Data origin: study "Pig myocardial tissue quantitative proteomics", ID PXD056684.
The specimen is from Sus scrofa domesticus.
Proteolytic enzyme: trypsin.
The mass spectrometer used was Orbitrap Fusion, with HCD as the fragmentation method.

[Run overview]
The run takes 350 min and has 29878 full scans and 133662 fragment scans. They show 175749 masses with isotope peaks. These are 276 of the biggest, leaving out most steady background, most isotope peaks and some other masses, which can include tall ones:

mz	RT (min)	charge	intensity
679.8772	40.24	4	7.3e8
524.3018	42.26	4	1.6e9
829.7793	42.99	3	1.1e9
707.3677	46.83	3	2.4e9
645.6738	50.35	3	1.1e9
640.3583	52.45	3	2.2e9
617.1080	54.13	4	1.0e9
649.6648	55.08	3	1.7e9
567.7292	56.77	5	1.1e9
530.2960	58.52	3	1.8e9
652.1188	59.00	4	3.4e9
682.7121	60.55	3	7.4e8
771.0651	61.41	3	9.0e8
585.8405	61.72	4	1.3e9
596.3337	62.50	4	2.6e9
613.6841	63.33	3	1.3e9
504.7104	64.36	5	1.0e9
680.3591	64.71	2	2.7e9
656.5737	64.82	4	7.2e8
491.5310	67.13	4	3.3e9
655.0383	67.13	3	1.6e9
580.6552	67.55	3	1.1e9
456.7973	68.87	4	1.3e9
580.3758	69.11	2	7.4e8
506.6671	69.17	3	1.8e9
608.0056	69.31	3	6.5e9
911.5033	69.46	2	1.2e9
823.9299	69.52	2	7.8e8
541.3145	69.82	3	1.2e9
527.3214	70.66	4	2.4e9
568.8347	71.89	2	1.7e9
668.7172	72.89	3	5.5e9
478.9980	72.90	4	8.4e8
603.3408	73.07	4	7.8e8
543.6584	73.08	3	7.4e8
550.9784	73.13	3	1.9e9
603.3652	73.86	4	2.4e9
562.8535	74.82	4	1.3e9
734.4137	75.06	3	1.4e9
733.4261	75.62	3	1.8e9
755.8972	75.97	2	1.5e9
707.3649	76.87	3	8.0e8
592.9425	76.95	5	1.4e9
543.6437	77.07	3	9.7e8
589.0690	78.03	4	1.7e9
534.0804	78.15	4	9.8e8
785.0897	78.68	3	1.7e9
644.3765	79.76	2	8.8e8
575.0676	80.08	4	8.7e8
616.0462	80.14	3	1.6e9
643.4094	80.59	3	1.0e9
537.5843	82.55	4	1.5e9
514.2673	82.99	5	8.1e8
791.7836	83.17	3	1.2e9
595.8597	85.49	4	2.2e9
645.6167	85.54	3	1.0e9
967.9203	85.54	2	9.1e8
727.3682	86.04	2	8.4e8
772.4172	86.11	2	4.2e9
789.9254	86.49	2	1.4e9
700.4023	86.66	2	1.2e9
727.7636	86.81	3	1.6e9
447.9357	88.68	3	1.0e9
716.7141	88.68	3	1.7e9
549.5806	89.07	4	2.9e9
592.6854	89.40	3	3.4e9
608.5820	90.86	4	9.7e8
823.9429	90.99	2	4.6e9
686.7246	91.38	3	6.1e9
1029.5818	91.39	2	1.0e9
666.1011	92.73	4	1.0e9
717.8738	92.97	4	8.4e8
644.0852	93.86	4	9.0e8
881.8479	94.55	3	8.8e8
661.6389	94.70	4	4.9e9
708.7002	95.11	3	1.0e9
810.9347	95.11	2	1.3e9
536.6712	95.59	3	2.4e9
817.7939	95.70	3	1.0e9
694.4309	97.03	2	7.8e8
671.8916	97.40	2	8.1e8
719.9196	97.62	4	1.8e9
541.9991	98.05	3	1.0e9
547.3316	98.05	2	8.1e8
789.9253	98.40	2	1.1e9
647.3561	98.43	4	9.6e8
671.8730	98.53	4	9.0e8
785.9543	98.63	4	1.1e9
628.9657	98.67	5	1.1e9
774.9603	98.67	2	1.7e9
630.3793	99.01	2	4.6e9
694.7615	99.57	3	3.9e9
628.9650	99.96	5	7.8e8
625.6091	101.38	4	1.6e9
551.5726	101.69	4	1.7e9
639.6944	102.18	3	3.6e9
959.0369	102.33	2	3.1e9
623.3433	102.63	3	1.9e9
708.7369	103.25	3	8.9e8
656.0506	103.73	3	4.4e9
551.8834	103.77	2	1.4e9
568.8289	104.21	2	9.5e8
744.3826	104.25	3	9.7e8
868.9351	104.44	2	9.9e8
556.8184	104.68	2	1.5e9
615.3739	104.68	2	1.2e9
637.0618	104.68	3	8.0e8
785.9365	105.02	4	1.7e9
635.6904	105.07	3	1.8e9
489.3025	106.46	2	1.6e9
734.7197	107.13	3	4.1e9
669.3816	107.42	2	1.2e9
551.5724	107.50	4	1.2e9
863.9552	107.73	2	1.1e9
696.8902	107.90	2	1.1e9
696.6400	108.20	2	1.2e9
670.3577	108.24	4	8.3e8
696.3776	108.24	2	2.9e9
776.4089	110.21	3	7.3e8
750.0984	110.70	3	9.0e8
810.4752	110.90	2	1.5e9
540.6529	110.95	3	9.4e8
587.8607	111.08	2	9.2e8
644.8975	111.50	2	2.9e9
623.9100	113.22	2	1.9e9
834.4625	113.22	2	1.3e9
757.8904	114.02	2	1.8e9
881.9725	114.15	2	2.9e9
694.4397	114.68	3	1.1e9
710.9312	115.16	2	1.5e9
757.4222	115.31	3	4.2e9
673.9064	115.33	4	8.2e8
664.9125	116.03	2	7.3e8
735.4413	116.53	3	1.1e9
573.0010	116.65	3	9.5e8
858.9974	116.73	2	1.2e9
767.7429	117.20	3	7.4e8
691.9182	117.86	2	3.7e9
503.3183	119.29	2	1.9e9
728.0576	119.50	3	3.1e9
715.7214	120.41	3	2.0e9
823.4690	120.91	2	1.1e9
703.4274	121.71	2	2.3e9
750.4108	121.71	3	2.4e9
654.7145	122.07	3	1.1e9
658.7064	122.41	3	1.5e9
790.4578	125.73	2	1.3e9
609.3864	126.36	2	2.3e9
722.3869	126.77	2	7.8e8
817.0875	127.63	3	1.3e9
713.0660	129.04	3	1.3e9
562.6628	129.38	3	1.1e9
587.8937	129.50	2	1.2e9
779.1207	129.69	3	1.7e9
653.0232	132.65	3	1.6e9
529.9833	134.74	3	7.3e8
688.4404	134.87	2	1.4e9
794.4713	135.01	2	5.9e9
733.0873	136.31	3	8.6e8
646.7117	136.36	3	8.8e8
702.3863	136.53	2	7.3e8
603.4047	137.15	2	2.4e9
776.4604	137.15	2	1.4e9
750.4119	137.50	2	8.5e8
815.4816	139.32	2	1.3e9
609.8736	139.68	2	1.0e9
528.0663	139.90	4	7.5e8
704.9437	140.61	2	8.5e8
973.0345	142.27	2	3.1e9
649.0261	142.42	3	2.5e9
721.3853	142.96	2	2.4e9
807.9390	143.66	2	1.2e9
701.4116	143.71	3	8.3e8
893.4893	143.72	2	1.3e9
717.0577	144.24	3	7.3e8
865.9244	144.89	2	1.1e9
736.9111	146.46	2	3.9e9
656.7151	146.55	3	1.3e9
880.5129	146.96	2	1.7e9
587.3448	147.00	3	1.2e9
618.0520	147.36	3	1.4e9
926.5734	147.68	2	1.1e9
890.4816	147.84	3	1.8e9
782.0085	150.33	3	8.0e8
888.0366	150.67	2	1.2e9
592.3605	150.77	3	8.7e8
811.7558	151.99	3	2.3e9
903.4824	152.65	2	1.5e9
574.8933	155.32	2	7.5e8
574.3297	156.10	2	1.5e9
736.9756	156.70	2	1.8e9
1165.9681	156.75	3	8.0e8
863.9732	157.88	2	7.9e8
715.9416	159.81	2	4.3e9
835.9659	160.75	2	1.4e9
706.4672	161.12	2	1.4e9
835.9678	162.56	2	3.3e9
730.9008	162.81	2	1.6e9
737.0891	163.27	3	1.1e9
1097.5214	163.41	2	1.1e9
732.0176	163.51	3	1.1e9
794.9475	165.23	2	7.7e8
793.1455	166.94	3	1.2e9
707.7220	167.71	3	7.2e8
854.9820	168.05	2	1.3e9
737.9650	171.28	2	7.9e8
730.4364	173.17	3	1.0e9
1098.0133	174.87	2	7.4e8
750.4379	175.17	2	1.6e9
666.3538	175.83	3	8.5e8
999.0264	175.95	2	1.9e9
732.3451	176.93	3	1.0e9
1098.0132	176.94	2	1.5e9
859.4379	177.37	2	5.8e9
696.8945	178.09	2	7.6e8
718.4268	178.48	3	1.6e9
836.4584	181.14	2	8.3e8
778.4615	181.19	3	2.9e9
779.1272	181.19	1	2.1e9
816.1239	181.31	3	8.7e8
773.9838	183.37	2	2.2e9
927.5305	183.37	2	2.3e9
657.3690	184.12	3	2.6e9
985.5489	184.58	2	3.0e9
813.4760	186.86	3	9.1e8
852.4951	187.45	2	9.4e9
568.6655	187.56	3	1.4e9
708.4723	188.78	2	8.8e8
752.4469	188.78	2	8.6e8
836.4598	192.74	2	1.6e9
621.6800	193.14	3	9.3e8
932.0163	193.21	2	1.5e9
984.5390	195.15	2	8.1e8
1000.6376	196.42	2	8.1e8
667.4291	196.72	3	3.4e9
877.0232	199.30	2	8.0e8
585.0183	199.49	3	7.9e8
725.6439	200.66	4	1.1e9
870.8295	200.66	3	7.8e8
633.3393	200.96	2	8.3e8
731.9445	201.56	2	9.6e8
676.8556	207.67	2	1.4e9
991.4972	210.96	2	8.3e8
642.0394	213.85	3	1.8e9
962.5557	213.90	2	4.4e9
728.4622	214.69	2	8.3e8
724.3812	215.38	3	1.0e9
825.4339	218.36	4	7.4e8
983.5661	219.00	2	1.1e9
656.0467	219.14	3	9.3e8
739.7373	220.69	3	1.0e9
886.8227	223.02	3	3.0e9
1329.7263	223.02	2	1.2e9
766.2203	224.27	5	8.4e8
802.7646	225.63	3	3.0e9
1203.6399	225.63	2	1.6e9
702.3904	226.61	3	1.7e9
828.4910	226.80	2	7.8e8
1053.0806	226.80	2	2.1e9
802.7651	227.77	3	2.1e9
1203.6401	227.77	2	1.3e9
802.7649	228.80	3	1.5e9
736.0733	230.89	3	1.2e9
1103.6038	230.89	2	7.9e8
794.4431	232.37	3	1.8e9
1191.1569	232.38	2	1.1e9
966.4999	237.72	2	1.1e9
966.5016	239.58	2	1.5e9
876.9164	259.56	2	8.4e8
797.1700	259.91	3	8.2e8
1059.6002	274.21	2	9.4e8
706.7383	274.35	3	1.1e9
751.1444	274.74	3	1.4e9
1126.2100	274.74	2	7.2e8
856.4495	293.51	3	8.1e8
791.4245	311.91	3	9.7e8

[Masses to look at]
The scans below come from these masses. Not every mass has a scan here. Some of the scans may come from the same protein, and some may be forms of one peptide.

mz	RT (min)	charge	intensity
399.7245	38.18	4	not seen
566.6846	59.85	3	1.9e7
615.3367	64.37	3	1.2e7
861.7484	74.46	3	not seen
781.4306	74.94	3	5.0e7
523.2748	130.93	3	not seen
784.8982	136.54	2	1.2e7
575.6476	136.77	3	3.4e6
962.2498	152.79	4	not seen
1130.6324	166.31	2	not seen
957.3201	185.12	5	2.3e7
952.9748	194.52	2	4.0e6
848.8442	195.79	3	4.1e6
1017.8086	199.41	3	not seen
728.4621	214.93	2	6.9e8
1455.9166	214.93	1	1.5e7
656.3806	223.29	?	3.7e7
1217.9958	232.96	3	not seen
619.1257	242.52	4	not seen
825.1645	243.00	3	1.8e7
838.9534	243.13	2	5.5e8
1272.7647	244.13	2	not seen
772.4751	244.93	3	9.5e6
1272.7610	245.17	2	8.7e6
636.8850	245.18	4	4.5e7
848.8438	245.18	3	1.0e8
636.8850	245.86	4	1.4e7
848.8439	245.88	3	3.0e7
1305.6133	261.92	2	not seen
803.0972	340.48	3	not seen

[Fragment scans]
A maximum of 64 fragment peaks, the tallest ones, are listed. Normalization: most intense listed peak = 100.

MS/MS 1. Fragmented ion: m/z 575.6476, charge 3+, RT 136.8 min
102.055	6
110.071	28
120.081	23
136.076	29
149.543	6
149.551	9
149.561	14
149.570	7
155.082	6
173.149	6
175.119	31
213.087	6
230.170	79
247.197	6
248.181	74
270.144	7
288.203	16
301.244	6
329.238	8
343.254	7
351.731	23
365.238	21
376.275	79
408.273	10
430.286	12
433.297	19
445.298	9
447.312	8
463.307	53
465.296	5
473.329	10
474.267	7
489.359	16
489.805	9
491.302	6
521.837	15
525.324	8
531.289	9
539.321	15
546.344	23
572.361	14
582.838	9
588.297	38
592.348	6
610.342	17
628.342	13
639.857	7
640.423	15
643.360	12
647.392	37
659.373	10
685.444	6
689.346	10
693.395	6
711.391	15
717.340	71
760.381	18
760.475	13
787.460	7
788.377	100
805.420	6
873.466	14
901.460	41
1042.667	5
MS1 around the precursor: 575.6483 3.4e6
Assignment: [+229.1629]-GWDEALLTM[+15.9949]SK[+229.1629]
Est. probability: 99%
Peak assignments: 376.275 = y1; 463.307 = y2; 610.342 = y3; 711.391 = y4; 588.297 = b3; 717.340 = b4; 788.377 = b5; 901.460 = b6; 445.298 = y2-H2O; 546.344 = y3-CH4SO; 647.392 = y4-CH4SO; 760.475 = y5-CH4SO; 689.346 = a4; 760.381 = a5; 873.466 = a6; 102.055 = Imm-E; 230.170 = intact tag

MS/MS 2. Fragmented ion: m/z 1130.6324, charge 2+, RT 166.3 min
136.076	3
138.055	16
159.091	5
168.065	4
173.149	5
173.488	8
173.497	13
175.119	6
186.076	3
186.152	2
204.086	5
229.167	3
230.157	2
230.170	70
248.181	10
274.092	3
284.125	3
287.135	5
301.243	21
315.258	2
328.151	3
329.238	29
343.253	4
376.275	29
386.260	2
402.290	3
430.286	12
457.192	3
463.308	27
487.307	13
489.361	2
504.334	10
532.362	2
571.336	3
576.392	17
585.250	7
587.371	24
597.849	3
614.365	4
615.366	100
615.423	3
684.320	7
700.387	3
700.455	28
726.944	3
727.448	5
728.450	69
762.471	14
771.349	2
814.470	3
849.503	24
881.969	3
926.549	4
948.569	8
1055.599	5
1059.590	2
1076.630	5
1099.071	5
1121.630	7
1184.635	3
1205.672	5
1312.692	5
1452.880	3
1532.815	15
Assignment: [+229.1629]-VTGQIPTEEQVSWLSK[+229.1629]
Est. probability: 99%
Peak assignments: 376.275 = y1; 463.308 = y2; 576.392 = y3; 762.471 = y4; 849.503 = y5; 948.569 = y6; 1076.630 = y7; 1205.672 = y8; 1532.815 = y11; 329.238 = b1; 430.286 = b2; 487.307 = b3; 615.366 = b4; 728.450 = b5; 926.549 = b7; 1055.599 = b8; 1184.635 = b9; 1312.692 = b10; 301.243 = a1; 402.290 = a2; 587.371 = a4; 700.455 = a5; 1121.630 = p-H2O 2+; 287.135 = int TGQ; 328.151 = int PTE; 457.192 = int PTEE; 585.250 = int PTEEQ; 684.320 = int PTEEQV; 159.091 = Imm-W; 230.170 = intact tag

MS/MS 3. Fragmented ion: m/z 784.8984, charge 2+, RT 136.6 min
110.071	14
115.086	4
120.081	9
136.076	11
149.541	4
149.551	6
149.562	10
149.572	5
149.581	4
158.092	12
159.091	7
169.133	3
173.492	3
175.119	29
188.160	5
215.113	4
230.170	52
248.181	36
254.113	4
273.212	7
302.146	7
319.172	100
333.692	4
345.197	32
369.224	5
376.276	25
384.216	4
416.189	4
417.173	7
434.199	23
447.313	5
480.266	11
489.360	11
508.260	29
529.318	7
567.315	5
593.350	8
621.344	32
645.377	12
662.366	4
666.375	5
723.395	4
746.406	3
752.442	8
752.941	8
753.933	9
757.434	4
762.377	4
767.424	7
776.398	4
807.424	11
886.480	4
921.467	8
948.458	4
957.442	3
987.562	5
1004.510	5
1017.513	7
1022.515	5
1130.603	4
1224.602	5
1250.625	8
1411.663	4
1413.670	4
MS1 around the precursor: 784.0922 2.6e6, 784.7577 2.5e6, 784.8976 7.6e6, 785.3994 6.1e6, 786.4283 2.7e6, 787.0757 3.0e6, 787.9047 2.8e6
Assignment: [+229.1629]-DYIWNTLN[+0.9840]SGR
Est. probability: 99%
Peak assignments: 175.119 = y1; 319.172 = y3; 434.199 = y4; 762.377 = y7; 948.458 = y8; 1224.602 = y10; 345.197 = b1; 508.260 = b2; 621.344 = b3; 807.424 = b4; 921.467 = b5; 1022.515 = b6; 1250.625 = b8; 158.092 = y1-NH3; 215.113 = y2-NH3; 302.146 = y3-NH3; 416.189 = y4-H2O; 417.173 = y4-NH3; 1004.510 = b6-H2O; 480.266 = a2; 593.350 = a3; 136.076 = Imm-Y; 159.091 = Imm-W; 230.170 = intact tag

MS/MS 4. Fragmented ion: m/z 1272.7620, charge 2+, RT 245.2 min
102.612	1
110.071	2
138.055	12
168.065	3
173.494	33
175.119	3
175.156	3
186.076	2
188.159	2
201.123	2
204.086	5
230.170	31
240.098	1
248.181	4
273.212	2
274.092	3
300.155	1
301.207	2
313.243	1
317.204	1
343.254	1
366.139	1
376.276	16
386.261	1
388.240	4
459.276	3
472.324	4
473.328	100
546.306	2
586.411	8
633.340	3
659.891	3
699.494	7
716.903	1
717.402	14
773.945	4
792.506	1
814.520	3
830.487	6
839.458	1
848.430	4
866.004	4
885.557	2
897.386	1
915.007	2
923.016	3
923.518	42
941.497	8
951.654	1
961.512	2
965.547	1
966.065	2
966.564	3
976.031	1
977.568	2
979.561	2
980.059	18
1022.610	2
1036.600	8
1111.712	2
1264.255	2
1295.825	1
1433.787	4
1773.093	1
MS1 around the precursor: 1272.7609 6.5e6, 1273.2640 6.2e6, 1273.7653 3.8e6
Assignment: [+229.1629]-ASASSTNLK[+229.1629]DILADLIPK[+229.1629]
Est. probability: 99%
Peak assignments: 376.276 = y1; 473.328 = y2; 586.411 = y3; 699.494 = y4; 814.520 = y5; 885.557 = y6; 792.506 = y10 2+; 301.207 = b1; 388.240 = b2; 459.276 = b3; 546.306 = b4; 633.340 = b5; 848.430 = b7; 961.512 = b8; 659.891 = b9 2+; 1433.787 = b10; 717.402 = b10 2+; 773.945 = b11 2+; 830.487 = b12 2+; 866.004 = b13 2+; 923.518 = b14 2+; 980.059 = b15 2+; 1036.600 = b16 2+; 915.007 = b14-NH3 2+; 273.212 = a1; 1264.255 = p-NH3 2+; 300.155 = int LAD; 230.170 = intact tag

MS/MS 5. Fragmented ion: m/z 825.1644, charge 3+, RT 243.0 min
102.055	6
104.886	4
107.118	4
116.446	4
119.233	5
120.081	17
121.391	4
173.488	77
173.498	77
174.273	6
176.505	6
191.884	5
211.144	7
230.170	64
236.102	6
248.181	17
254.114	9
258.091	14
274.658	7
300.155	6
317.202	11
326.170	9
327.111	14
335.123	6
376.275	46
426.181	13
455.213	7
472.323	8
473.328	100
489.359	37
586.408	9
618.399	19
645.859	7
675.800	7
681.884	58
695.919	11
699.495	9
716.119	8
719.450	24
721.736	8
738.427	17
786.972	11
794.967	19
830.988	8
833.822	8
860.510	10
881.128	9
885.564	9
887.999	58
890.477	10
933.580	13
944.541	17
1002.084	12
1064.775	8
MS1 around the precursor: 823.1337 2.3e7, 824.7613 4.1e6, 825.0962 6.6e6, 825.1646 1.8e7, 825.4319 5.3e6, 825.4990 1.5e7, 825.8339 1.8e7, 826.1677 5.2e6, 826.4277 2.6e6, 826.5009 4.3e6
Compared with scan 4, the neutral mass is about 71.04 Da lighter. Recurring here: that scan's y1, y2, y3, y4 and y6. Moved by the same mass, divided by the ion's charge: scan 4's b2 to 317.202 (b1 here), b8 to 890.477 (b7 here), b10 2+ to 681.884 (b9 2+ here), b11 2+ to 738.427 (b10 2+ here), b12 2+ to 794.967 (b11 2+ here).
Assignment: [+229.1629]-SASSTNLK[+229.1629]DILADLIPK[+229.1629]
Est. probability: 99%
Peak assignments: 376.275 = y1; 473.328 = y2; 586.408 = y3; 699.495 = y4; 885.564 = y6; 317.202 = b1; 890.477 = b7; 681.884 = b9 2+; 738.427 = b10 2+; 794.967 = b11 2+; 887.999 = b13 2+; 944.541 = b14 2+; 300.155 = int LAD; 230.170 = intact tag

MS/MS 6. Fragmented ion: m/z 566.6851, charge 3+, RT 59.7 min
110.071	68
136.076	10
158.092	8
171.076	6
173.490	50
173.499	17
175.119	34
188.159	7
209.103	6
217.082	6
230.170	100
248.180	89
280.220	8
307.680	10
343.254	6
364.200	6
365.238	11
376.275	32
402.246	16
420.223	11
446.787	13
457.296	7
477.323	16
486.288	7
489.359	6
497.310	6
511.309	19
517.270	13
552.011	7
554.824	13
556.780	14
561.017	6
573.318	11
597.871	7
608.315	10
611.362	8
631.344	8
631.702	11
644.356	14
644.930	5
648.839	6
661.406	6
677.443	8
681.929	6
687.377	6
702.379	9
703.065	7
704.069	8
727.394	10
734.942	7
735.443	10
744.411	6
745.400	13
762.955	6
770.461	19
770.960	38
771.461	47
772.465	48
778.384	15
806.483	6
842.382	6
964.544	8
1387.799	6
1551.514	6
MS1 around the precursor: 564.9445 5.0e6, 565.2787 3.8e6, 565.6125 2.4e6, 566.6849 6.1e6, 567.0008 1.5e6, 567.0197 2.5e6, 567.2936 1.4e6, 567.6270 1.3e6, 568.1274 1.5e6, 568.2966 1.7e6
Assignment: [+229.1629]-FK[+229.1629]GTESITK[+229.1629]
Est. probability: 90%
Peak assignments: 376.275 = y1; 477.323 = y2; 677.443 = y4; 806.483 = y5; 964.544 = y7; 661.406 = y8 2+; 446.787 = b4 2+; 511.309 = b5 2+; 554.824 = b6 2+; 611.362 = b7 2+; 230.170 = intact tag

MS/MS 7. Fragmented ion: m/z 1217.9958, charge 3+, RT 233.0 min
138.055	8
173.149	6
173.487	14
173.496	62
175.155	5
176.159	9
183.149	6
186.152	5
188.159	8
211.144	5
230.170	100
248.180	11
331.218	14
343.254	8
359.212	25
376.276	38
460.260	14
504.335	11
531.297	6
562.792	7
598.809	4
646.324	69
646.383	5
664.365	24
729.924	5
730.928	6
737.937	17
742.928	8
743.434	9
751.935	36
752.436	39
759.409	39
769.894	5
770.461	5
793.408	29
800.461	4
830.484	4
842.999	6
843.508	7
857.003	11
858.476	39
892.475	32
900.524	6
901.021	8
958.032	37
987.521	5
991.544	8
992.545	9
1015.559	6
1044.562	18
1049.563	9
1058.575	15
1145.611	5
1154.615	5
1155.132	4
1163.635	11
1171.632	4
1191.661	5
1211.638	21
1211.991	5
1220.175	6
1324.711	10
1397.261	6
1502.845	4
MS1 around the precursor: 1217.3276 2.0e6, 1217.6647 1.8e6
Assignment: not identified
Seems to contain ions of: [+229.1629]-ETADLVWTK[+229.1629]PLSDGGSPILGYVVEC[+57.0215]QK[+229.1629] (3+), giving 376.276 = y1; 460.260 = b2; 504.335 = y2; 531.297 = b3; 646.324 = b4; 664.365 = y3; 759.409 = b5; 793.408 = y4; 858.476 = b6; 892.475 = y5; 991.544 = y6; 1044.562 = b7; 1145.611 = b8; 1154.615 = y7; 1324.711 = y9

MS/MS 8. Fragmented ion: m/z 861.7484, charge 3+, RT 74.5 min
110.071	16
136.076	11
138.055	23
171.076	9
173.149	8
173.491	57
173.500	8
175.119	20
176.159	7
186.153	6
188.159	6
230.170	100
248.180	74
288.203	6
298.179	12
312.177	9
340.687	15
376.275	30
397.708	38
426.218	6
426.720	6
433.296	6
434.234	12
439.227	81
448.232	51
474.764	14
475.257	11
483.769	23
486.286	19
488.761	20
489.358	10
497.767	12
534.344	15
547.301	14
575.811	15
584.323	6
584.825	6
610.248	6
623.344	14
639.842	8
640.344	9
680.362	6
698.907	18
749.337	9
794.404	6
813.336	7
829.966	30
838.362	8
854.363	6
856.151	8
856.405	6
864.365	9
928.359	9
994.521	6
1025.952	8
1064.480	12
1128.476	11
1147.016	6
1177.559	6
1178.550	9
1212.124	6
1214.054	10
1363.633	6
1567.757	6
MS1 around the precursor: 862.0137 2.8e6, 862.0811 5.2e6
Assignment: [+229.1629]-QQHGNTVVGQITVDM[+15.9949]M[+15.9949]YGGMR
Est. probability: 50%
Next best: [+229.1629]-QQHGNTVVGQITVDMM[+15.9949]YGGM[+15.9949]R (confidence 25%); [+229.1629]-QQHGNTVVGQITVDM[+15.9949]MYGGM[+15.9949]R (confidence 25%)
Too few site-determining ions to place the modification firmly.
Peak assignments (top candidate): 175.119 = y1; 486.286 = b2; 623.344 = b3; 312.177 = b3 2+; 680.362 = b4; 340.687 = b4 2+; 794.404 = b5; 397.708 = b5 2+; 448.232 = b6 2+; 994.521 = b7; 497.767 = b7 2+; 547.301 = b8 2+; 575.811 = b9 2+; 639.842 = b10 2+; 813.336 = y7-CH4SO; 928.359 = y8-CH4SO; 1128.476 = y10-CH4SO; 439.227 = b6-H2O 2+; 488.761 = b7-H2O 2+; 110.071 = Imm-H; 136.076 = Imm-Y; 230.170 = intact tag; 640.344 = b10 2+ M+1

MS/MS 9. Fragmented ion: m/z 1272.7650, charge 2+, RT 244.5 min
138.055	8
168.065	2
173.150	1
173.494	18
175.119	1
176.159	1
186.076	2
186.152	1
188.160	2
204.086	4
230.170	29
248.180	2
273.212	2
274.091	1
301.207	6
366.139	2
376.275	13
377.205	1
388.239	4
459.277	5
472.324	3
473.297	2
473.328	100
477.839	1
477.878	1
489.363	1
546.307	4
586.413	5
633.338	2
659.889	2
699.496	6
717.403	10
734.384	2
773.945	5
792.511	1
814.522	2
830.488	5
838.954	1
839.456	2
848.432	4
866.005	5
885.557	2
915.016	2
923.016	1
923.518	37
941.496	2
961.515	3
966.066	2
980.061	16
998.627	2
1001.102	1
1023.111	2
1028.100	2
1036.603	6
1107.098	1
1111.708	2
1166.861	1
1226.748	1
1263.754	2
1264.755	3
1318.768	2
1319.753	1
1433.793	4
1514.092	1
The same precursor as scan 4. Shared peaks include scan 4's b16 2+, y1, y2, y3, y4, y5, y6 and y10 2+.
Assignment: [+229.1629]-ASASSTNLK[+229.1629]DILADLIPK[+229.1629]
Est. probability: 99%
Peak assignments: 376.275 = y1; 473.328 = y2; 586.413 = y3; 699.496 = y4; 814.522 = y5; 885.557 = y6; 1226.748 = y9; 792.511 = y10 2+; 301.207 = b1; 388.239 = b2; 459.277 = b3; 546.307 = b4; 633.338 = b5; 734.384 = b6; 848.432 = b7; 961.515 = b8; 1318.768 = b9; 659.889 = b9 2+; 1433.793 = b10; 717.403 = b10 2+; 773.945 = b11 2+; 830.488 = b12 2+; 866.005 = b13 2+; 923.518 = b14 2+; 980.061 = b15 2+; 1036.603 = b16 2+; 273.212 = a1; 1263.754 = p-H2O 2+; 230.170 = intact tag

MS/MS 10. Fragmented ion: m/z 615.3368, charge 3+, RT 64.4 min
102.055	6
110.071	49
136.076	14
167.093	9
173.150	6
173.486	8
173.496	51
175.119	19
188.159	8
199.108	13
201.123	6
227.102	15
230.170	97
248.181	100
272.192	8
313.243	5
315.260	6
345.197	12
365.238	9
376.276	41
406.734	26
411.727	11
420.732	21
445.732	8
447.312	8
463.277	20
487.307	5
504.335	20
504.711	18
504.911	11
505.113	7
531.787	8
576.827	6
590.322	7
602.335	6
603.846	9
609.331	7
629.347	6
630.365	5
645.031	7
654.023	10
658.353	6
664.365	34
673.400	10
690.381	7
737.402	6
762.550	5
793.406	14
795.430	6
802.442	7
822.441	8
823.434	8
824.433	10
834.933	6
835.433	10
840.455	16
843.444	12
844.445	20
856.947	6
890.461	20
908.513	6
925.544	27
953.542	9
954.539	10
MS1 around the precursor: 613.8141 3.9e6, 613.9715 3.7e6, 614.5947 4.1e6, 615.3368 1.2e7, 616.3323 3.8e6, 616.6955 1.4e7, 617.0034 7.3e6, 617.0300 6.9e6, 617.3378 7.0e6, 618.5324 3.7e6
Assignment: [+229.1629]-FRGYSIPEC[+57.0215]QK[+229.1629] isolated at M+1
Est. probability: 99%
Peak assignments: 376.276 = y1; 504.335 = y2; 664.365 = y3; 793.406 = y4; 890.461 = y5; 445.732 = y5 2+; 840.455 = b5; 420.732 = b5 2+; 953.542 = b6; 590.322 = b8 2+; 487.307 = y2-NH3; 822.441 = b5-H2O; 823.434 = b5-NH3; 411.727 = b5-H2O 2+; 925.544 = a6; 609.331 = p-NH3 3+; 102.055 = Imm-E; 136.076 = Imm-Y; 230.170 = intact tag; 824.433 = b5-NH3 M+1; 954.539 = b6 M+1

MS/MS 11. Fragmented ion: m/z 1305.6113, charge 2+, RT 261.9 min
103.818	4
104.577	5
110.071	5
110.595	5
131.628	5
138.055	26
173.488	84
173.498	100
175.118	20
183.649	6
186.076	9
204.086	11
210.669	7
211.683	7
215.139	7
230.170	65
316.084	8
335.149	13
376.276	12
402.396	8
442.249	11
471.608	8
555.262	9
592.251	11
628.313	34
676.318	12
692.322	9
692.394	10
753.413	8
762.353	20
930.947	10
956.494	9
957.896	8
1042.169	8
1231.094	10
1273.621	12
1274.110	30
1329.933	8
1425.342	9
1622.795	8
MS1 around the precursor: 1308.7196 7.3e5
Assignment: none found

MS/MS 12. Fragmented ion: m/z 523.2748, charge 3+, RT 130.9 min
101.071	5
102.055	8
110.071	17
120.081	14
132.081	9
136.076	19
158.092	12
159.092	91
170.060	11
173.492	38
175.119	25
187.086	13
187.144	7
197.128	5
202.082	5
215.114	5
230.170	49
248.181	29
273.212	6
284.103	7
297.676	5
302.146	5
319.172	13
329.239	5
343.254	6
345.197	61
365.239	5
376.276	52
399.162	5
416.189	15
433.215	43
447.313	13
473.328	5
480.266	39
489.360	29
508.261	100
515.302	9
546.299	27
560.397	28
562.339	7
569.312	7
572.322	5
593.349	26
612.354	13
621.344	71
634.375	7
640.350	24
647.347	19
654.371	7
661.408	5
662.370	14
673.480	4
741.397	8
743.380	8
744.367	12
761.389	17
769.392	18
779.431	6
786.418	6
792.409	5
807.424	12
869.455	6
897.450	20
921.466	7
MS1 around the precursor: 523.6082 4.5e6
Compared with scan 3, the neutral mass is about 0.98 Da lighter. The peaks in common include that scan's b1, b2, b3, b4, b5, y1 and y3. Moved by the same mass: that scan's y4 to 433.215, y7 to 761.389.
Assignment: [+229.1629]-DYIWNTLNSGR
Est. probability: 99%
Peak assignments: 175.119 = y1; 319.172 = y3; 433.215 = y4; 546.299 = y5; 647.347 = y6; 761.389 = y7; 345.197 = b1; 508.261 = b2; 621.344 = b3; 807.424 = b4; 921.466 = b5; 158.092 = y1-NH3; 215.114 = y2-NH3; 302.146 = y3-NH3; 416.189 = y4-NH3; 743.380 = y7-H2O; 744.367 = y7-NH3; 480.266 = a2; 593.349 = a3; 779.431 = a4; 202.082 = int NS; 136.076 = Imm-Y; 159.092 = Imm-W; 230.170 = intact tag

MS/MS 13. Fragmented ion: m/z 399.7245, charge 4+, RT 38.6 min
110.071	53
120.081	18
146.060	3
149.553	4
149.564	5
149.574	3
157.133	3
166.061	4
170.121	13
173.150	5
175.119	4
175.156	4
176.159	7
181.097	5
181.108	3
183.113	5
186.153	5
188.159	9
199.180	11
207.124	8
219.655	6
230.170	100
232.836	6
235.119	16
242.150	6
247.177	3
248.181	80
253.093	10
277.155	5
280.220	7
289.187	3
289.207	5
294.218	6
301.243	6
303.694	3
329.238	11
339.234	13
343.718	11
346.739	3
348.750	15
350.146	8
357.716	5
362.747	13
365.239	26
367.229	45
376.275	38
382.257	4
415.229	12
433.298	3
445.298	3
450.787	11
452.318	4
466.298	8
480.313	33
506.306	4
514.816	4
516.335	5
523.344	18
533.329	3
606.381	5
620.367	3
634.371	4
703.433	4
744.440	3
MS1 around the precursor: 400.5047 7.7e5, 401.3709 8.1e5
Assignment: [+229.1629]-HLPHDPM[+15.9949]FK[+229.1629]
Est. probability: 99%
Peak assignments: 376.275 = y1; 523.344 = y2; 367.229 = b1; 480.313 = b2; 289.187 = b3 2+; 357.716 = b4 2+; 415.229 = b5 2+; 277.155 = b5 3+; 606.381 = y3-CH4SO; 703.433 = y4-CH4SO; 339.234 = a1; 452.318 = a2; 350.146 = int PHD; 110.071 = Imm-H; 120.081 = Imm-F; 230.170 = intact tag

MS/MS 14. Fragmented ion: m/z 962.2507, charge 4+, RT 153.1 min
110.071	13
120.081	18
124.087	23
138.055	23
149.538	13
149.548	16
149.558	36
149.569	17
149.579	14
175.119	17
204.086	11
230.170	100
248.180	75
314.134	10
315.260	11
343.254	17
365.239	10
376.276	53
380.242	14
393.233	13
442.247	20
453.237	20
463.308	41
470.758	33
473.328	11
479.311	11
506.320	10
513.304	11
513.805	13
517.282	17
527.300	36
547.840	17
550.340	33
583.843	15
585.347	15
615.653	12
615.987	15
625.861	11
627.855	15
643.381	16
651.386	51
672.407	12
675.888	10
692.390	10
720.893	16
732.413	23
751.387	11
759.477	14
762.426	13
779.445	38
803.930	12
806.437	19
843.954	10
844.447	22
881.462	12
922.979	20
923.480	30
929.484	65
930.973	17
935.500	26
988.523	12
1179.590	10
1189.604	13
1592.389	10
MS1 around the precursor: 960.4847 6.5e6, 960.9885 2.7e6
Assignment: [+229.1629]-K[+229.1629]GDVVHC[+57.0215]WYTGTLQDGTVFDTNIQTSSK[+229.1629] isolated at M+1
Est. probability: 90%
Peak assignments: 376.276 = y1; 463.308 = y2; 550.340 = y3; 651.386 = y4; 779.445 = y5; 759.477 = b3; 380.242 = b3 2+; 479.311 = b5 2+; 547.840 = b6 2+; 627.855 = b7 2+; 720.893 = b8 2+; 881.462 = b11 2+; 988.523 = b13 2+; 762.426 = y5-NH3; 922.979 = b12-H2O 2+; 110.071 = Imm-H; 120.081 = Imm-F; 230.170 = intact tag; 923.480 = b12-H2O 2+ M+1

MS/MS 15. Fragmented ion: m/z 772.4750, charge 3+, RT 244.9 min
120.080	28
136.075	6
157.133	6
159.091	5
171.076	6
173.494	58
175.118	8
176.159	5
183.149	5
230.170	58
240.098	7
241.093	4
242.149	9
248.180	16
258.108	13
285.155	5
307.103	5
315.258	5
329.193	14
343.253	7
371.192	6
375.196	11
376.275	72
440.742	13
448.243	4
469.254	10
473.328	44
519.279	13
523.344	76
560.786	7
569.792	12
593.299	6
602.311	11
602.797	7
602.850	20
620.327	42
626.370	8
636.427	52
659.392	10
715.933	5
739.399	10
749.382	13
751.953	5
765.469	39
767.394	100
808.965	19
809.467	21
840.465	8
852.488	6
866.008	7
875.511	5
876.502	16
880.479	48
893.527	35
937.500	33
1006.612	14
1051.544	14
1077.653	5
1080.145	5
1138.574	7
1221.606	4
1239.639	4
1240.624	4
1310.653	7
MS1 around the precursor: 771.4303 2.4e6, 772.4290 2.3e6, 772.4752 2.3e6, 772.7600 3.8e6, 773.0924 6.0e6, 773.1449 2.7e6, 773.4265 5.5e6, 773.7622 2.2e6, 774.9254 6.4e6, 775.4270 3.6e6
Compared with scan 5, the neutral mass is about 158.07 Da lighter. Shared peaks include scan 5's y1 and y2. Shifted by that mass, divided by the ion's charge: scan 5's b9 2+ to 602.850 (b7 2+ here), b10 2+ to 659.392 (b8 2+ here), b11 2+ to 715.933 (b9 2+ here), b13 2+ to 808.965 (b11 2+ here).
Assignment: [+229.1629]-SSTNLK[+229.1629]DILADLIPK[+229.1629]
Est. probability: 70%
Peak assignments: 376.275 = y1; 473.328 = y2; 602.850 = b7 2+; 659.392 = b8 2+; 715.933 = b9 2+; 808.965 = b11 2+; 230.170 = intact tag; 809.467 = b11 2+ M+1

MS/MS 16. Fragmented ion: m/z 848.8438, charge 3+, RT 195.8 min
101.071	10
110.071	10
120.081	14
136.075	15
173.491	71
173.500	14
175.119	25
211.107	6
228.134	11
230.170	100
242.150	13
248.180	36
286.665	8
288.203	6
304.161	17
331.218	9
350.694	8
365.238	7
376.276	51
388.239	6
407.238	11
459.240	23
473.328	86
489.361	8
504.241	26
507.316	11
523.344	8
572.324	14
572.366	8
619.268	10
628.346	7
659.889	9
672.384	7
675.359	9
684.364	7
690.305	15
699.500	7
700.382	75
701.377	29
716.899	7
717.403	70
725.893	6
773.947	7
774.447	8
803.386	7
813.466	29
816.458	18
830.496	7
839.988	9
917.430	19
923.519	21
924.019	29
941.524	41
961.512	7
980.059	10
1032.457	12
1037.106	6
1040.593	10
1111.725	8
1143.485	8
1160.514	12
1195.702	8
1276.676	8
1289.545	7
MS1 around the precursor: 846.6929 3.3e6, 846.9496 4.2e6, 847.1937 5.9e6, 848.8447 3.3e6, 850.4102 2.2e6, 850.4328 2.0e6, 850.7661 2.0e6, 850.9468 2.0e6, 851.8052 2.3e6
Same neutral mass as scan 4, at another charge, but 49 min earlier. Recurring here: scan 4's b9 2+, b10 2+, b11 2+, b14 2+, b15 2+, y1, y2 and y4.
Assignment: [+229.1629]-ASASSTNLK[+229.1629]DILADLIPK[+229.1629]
Est. probability: 99%
Peak assignments: 376.276 = y1; 473.328 = y2; 699.500 = y4; 1111.725 = y8; 388.239 = b2; 961.512 = b8; 659.889 = b9 2+; 717.403 = b10 2+; 773.947 = b11 2+; 923.519 = b14 2+; 980.059 = b15 2+; 230.170 = intact tag; 774.447 = b11 2+ M+1; 924.019 = b14 2+ M+1

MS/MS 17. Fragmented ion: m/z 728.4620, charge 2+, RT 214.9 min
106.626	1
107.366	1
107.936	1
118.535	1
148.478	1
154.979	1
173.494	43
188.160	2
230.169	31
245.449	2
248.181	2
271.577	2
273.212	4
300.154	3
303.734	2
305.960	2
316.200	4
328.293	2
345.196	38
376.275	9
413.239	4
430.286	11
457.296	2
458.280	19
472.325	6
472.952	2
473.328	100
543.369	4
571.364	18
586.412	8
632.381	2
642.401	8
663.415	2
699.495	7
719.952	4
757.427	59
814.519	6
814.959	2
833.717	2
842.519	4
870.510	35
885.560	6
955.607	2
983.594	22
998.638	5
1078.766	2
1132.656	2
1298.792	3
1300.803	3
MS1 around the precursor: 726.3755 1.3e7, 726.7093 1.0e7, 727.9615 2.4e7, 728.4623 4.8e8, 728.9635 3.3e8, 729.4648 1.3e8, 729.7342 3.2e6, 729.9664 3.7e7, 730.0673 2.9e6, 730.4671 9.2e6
Compared with scan 5, the neutral mass is about 1017.56 Da lighter. The peaks in common include that scan's y1, y2, y3, y4 and y6.
Assignment: [+229.1629]-DILADLIPK[+229.1629]
Est. probability: 99%
Peak assignments: 376.275 = y1; 473.328 = y2; 586.412 = y3; 699.495 = y4; 814.519 = y5; 885.560 = y6; 998.638 = y7; 345.196 = b1; 458.280 = b2; 571.364 = b3; 642.401 = b4; 757.427 = b5; 870.510 = b6; 983.594 = b7; 430.286 = a2; 543.369 = a3; 842.519 = a6; 955.607 = a7; 719.952 = p-NH3 2+; 300.154 = int LAD; 413.239 = int ILAD; 230.169 = intact tag

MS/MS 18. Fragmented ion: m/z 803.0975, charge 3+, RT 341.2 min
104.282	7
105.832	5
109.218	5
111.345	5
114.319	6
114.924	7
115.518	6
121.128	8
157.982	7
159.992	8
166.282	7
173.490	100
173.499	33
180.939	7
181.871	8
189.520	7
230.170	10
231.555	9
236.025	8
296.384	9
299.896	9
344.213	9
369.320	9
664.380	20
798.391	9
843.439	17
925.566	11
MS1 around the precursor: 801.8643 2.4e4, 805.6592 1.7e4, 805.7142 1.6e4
Assignment: no peptide assigned

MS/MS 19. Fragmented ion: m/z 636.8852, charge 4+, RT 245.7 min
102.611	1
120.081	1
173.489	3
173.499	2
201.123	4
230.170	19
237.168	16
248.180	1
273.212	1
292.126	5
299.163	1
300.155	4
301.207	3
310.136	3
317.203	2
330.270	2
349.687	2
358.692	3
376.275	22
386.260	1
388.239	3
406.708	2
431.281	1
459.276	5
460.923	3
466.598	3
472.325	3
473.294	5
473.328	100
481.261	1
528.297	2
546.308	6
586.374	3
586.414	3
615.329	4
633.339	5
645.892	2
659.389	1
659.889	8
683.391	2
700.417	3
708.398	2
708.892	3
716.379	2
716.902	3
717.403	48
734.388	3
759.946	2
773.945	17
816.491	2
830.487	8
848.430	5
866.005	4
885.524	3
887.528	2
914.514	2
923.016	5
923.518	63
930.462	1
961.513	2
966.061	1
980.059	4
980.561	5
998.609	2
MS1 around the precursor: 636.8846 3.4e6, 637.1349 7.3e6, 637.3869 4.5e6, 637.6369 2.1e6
Same neutral mass as scan 16, in a different charge state, but 50 min later. The peaks in common include scan 16's b8, b9 2+, b10 2+, b11 2+, b14 2+, b15 2+, y1 and y2.
Assignment: [+229.1629]-ASASSTNLK[+229.1629]DILADLIPK[+229.1629]
Est. probability: 99%
Peak assignments: 376.275 = y1; 473.328 = y2; 237.168 = y2 2+; 586.414 = y3; 301.207 = b1; 388.239 = b2; 459.276 = b3; 546.308 = b4; 633.339 = b5; 734.388 = b6; 848.430 = b7; 961.513 = b8; 659.889 = b9 2+; 717.403 = b10 2+; 773.945 = b11 2+; 830.487 = b12 2+; 866.005 = b13 2+; 923.518 = b14 2+; 980.059 = b15 2+; 528.297 = b4-H2O; 615.329 = b5-H2O; 716.379 = b6-H2O; 708.398 = b10-H2O 2+; 708.892 = b10-NH3 2+; 914.514 = b14-H2O 2+; 273.212 = a1; 431.281 = a3; 300.155 = int LAD; 473.294 = int K[+229.1629]D; 586.374 = int LK[+229.1629]D; 700.417 = int NLK[+229.1629]D; 230.170 = intact tag; 980.561 = b15 2+ M+1

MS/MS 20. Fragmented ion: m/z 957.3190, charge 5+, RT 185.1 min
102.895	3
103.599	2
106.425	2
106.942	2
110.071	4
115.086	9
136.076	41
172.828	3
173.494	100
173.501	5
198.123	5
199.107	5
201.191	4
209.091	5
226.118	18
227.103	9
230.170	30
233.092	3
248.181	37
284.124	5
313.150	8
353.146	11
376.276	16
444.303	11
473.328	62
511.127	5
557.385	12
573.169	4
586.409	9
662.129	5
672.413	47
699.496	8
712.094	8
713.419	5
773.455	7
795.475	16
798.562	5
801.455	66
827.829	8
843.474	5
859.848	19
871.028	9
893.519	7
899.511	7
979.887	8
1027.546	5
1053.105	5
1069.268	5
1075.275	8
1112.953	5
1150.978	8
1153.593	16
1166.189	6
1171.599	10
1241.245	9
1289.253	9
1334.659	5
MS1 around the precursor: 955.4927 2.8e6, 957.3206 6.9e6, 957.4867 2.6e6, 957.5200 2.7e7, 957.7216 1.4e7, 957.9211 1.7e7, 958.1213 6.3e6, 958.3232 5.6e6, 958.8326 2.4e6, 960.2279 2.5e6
Assignment: unidentified

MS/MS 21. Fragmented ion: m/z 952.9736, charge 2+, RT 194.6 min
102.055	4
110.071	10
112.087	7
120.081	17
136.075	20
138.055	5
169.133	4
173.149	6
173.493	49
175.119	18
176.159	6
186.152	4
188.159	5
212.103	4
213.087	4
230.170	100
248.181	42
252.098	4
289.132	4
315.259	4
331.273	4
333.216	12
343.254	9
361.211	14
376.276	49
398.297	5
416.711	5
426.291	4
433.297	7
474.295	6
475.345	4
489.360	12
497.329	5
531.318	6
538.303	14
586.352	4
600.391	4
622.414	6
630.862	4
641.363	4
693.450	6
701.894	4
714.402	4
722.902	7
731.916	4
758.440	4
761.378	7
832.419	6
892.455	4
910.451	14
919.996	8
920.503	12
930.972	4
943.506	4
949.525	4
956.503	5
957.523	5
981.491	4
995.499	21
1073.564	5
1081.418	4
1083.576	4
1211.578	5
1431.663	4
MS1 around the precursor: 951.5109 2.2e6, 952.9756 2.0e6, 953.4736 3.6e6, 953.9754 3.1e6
Assignment: [+229.1629]-MLGYTDAQFTELMR
Est. probability: 99%
Peak assignments: 175.119 = y1; 995.499 = y8; 1211.578 = y10; 1431.663 = y12; 361.211 = b1; 474.295 = b2; 531.318 = b3; 910.451 = b6; 981.491 = b7; 289.132 = y2-NH3; 892.455 = b6-H2O; 333.216 = a1; 102.055 = Imm-E; 112.087 = Imm-R-NH3; 120.081 = Imm-F; 136.075 = Imm-Y; 230.170 = intact tag

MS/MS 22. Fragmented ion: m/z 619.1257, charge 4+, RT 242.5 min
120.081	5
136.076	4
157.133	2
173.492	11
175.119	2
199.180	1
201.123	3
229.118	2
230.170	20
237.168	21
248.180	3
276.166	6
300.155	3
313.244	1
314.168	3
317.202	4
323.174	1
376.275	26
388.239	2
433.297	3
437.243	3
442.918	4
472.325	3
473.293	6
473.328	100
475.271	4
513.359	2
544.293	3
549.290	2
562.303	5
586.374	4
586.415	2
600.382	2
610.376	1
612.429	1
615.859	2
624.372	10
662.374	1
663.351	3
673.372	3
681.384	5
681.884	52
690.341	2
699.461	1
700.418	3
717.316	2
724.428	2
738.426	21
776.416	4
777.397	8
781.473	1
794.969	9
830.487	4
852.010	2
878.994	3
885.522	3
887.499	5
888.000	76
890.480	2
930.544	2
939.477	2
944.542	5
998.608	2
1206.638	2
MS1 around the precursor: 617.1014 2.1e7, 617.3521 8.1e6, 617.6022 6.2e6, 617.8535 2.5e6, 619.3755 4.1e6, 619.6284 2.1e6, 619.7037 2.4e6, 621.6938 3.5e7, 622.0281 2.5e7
Same neutral mass as scan 5, in a different charge state and at about the same time. The peaks in common include that scan's b9 2+, b10 2+, b11 2+, b13 2+, b14 2+, y1, y2 and y3.
Assignment: [+229.1629]-SASSTNLK[+229.1629]DILADLIPK[+229.1629]
Est. probability: 99%
Peak assignments: 376.275 = y1; 473.328 = y2; 237.168 = y2 2+; 586.415 = y3; 317.202 = b1; 388.239 = b2; 475.271 = b3; 562.303 = b4; 663.351 = b5; 777.397 = b6; 890.480 = b7; 624.372 = b8 2+; 681.884 = b9 2+; 738.426 = b10 2+; 794.969 = b11 2+; 830.487 = b12 2+; 888.000 = b13 2+; 944.542 = b14 2+; 544.293 = b4-H2O; 615.859 = b8-NH3 2+; 673.372 = b9-NH3 2+; 878.994 = b13-H2O 2+; 201.123 = int DI-CO; 229.118 = int DI; 300.155 = int LAD; 473.293 = int K[+229.1629]D; 586.374 = int LK[+229.1629]D; 699.461 = int LK[+229.1629]DI; 700.418 = int NLK[+229.1629]D; 230.170 = intact tag

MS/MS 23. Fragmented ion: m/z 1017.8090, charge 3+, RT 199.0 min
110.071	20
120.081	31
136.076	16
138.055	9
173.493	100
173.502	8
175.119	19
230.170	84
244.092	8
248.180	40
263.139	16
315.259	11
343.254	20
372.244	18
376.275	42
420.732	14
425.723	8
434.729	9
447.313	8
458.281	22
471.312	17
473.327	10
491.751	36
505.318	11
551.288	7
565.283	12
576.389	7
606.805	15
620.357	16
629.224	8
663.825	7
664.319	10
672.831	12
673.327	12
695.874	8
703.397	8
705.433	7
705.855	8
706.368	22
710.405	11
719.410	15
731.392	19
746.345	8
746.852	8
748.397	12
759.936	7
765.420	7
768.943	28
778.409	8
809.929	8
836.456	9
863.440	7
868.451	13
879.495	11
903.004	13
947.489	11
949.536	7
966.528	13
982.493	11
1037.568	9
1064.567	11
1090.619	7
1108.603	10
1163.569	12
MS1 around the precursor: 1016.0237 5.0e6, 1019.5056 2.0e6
Assignment: [+229.1629]-LDWSHNFTNM[+15.9949]LGYTDAQFTELM[+15.9949]R
Est. probability: 90%
Peak assignments: 175.119 = y1; 343.254 = b1; 458.281 = b2; 731.392 = b4; 868.451 = b5; 434.729 = b5 2+; 982.493 = b6; 491.751 = b6 2+; 565.283 = b7 2+; 672.831 = b9 2+; 746.345 = b10 2+; 748.397 = y6-CH4SO; 947.489 = y8-CH4SO; 1163.569 = y10-CH4SO; 425.723 = b5-H2O 2+; 606.805 = b8-H2O 2+; 663.825 = b9-H2O 2+; 664.319 = b9-NH3 2+; 315.259 = a1; 703.397 = a4; 110.071 = Imm-H; 120.081 = Imm-F; 136.076 = Imm-Y; 230.170 = intact tag; 673.327 = b9 2+ M+1; 746.852 = b10 2+ M+1

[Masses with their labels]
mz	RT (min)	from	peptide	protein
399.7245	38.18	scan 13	[+229.1629]-HLPHDPM[+15.9949]FK[+229.1629]	CS
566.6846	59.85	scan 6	[+229.1629]-FK[+229.1629]GTESITK[+229.1629]	FKBP3
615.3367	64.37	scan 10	[+229.1629]-FRGYSIPEC[+57.0215]QK[+229.1629] isolated at M+1	CS
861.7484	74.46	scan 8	[+229.1629]-QQHGNTVVGQITVDM[+15.9949]M[+15.9949]YGGMR (site uncertain)	CS
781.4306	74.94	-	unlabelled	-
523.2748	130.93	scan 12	[+229.1629]-DYIWNTLNSGR	CS
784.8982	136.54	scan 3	[+229.1629]-DYIWNTLN[+0.9840]SGR	CS
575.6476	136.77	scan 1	[+229.1629]-GWDEALLTM[+15.9949]SK[+229.1629]	FKBP3
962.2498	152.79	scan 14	[+229.1629]-K[+229.1629]GDVVHC[+57.0215]WYTGTLQDGTVFDTNIQTSSK[+229.1629] isolated at M+1	FKBP3
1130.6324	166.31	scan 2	[+229.1629]-VTGQIPTEEQVSWLSK[+229.1629]	CS
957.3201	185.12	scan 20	unlabelled	-
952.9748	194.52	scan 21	[+229.1629]-MLGYTDAQFTELMR	CS
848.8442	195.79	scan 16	[+229.1629]-ASASSTNLK[+229.1629]DILADLIPK[+229.1629]	CS
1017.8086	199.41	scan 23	[+229.1629]-LDWSHNFTNM[+15.9949]LGYTDAQFTELM[+15.9949]R	CS
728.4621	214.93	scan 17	[+229.1629]-DILADLIPK[+229.1629]	CS
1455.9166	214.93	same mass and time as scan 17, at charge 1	[+229.1629]-DILADLIPK[+229.1629]	CS
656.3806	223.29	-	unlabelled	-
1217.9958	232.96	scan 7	unlabelled	-
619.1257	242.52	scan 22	[+229.1629]-SASSTNLK[+229.1629]DILADLIPK[+229.1629]	CS
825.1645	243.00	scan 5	[+229.1629]-SASSTNLK[+229.1629]DILADLIPK[+229.1629]	CS
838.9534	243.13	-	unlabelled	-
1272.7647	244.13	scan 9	[+229.1629]-ASASSTNLK[+229.1629]DILADLIPK[+229.1629]	CS
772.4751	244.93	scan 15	[+229.1629]-SSTNLK[+229.1629]DILADLIPK[+229.1629] (uncertain)	CS, if the peptide is right
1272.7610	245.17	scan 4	[+229.1629]-ASASSTNLK[+229.1629]DILADLIPK[+229.1629]	CS
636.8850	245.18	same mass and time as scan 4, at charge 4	[+229.1629]-ASASSTNLK[+229.1629]DILADLIPK[+229.1629]	CS
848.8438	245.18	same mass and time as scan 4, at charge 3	[+229.1629]-ASASSTNLK[+229.1629]DILADLIPK[+229.1629]	CS
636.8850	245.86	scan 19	[+229.1629]-ASASSTNLK[+229.1629]DILADLIPK[+229.1629]	CS
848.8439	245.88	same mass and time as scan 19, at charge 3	[+229.1629]-ASASSTNLK[+229.1629]DILADLIPK[+229.1629]	CS
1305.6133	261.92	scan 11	unlabelled	-
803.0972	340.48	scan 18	unlabelled	-

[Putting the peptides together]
- Scans 1, 6 and 14: 3 peptides of peptidylprolyl isomerase (FKBP3, A0A8D1UXN8). These scans cover residues 108-116, 163-190 and 210-220 of its 260 residues.
- Scans 2, 3, 4, 5, 8, 9, 10, 12, 13, 16, 17, 19, 21, 22 and 23: 10 peptides of Citrate synthase, mitochondrial (CS, P00889). These scans cover residues 26-43, 53-73, 93-103, 124-139, 234-256, 330-340 and 367-375 of its 464 residues. Scan 15 may belong here too.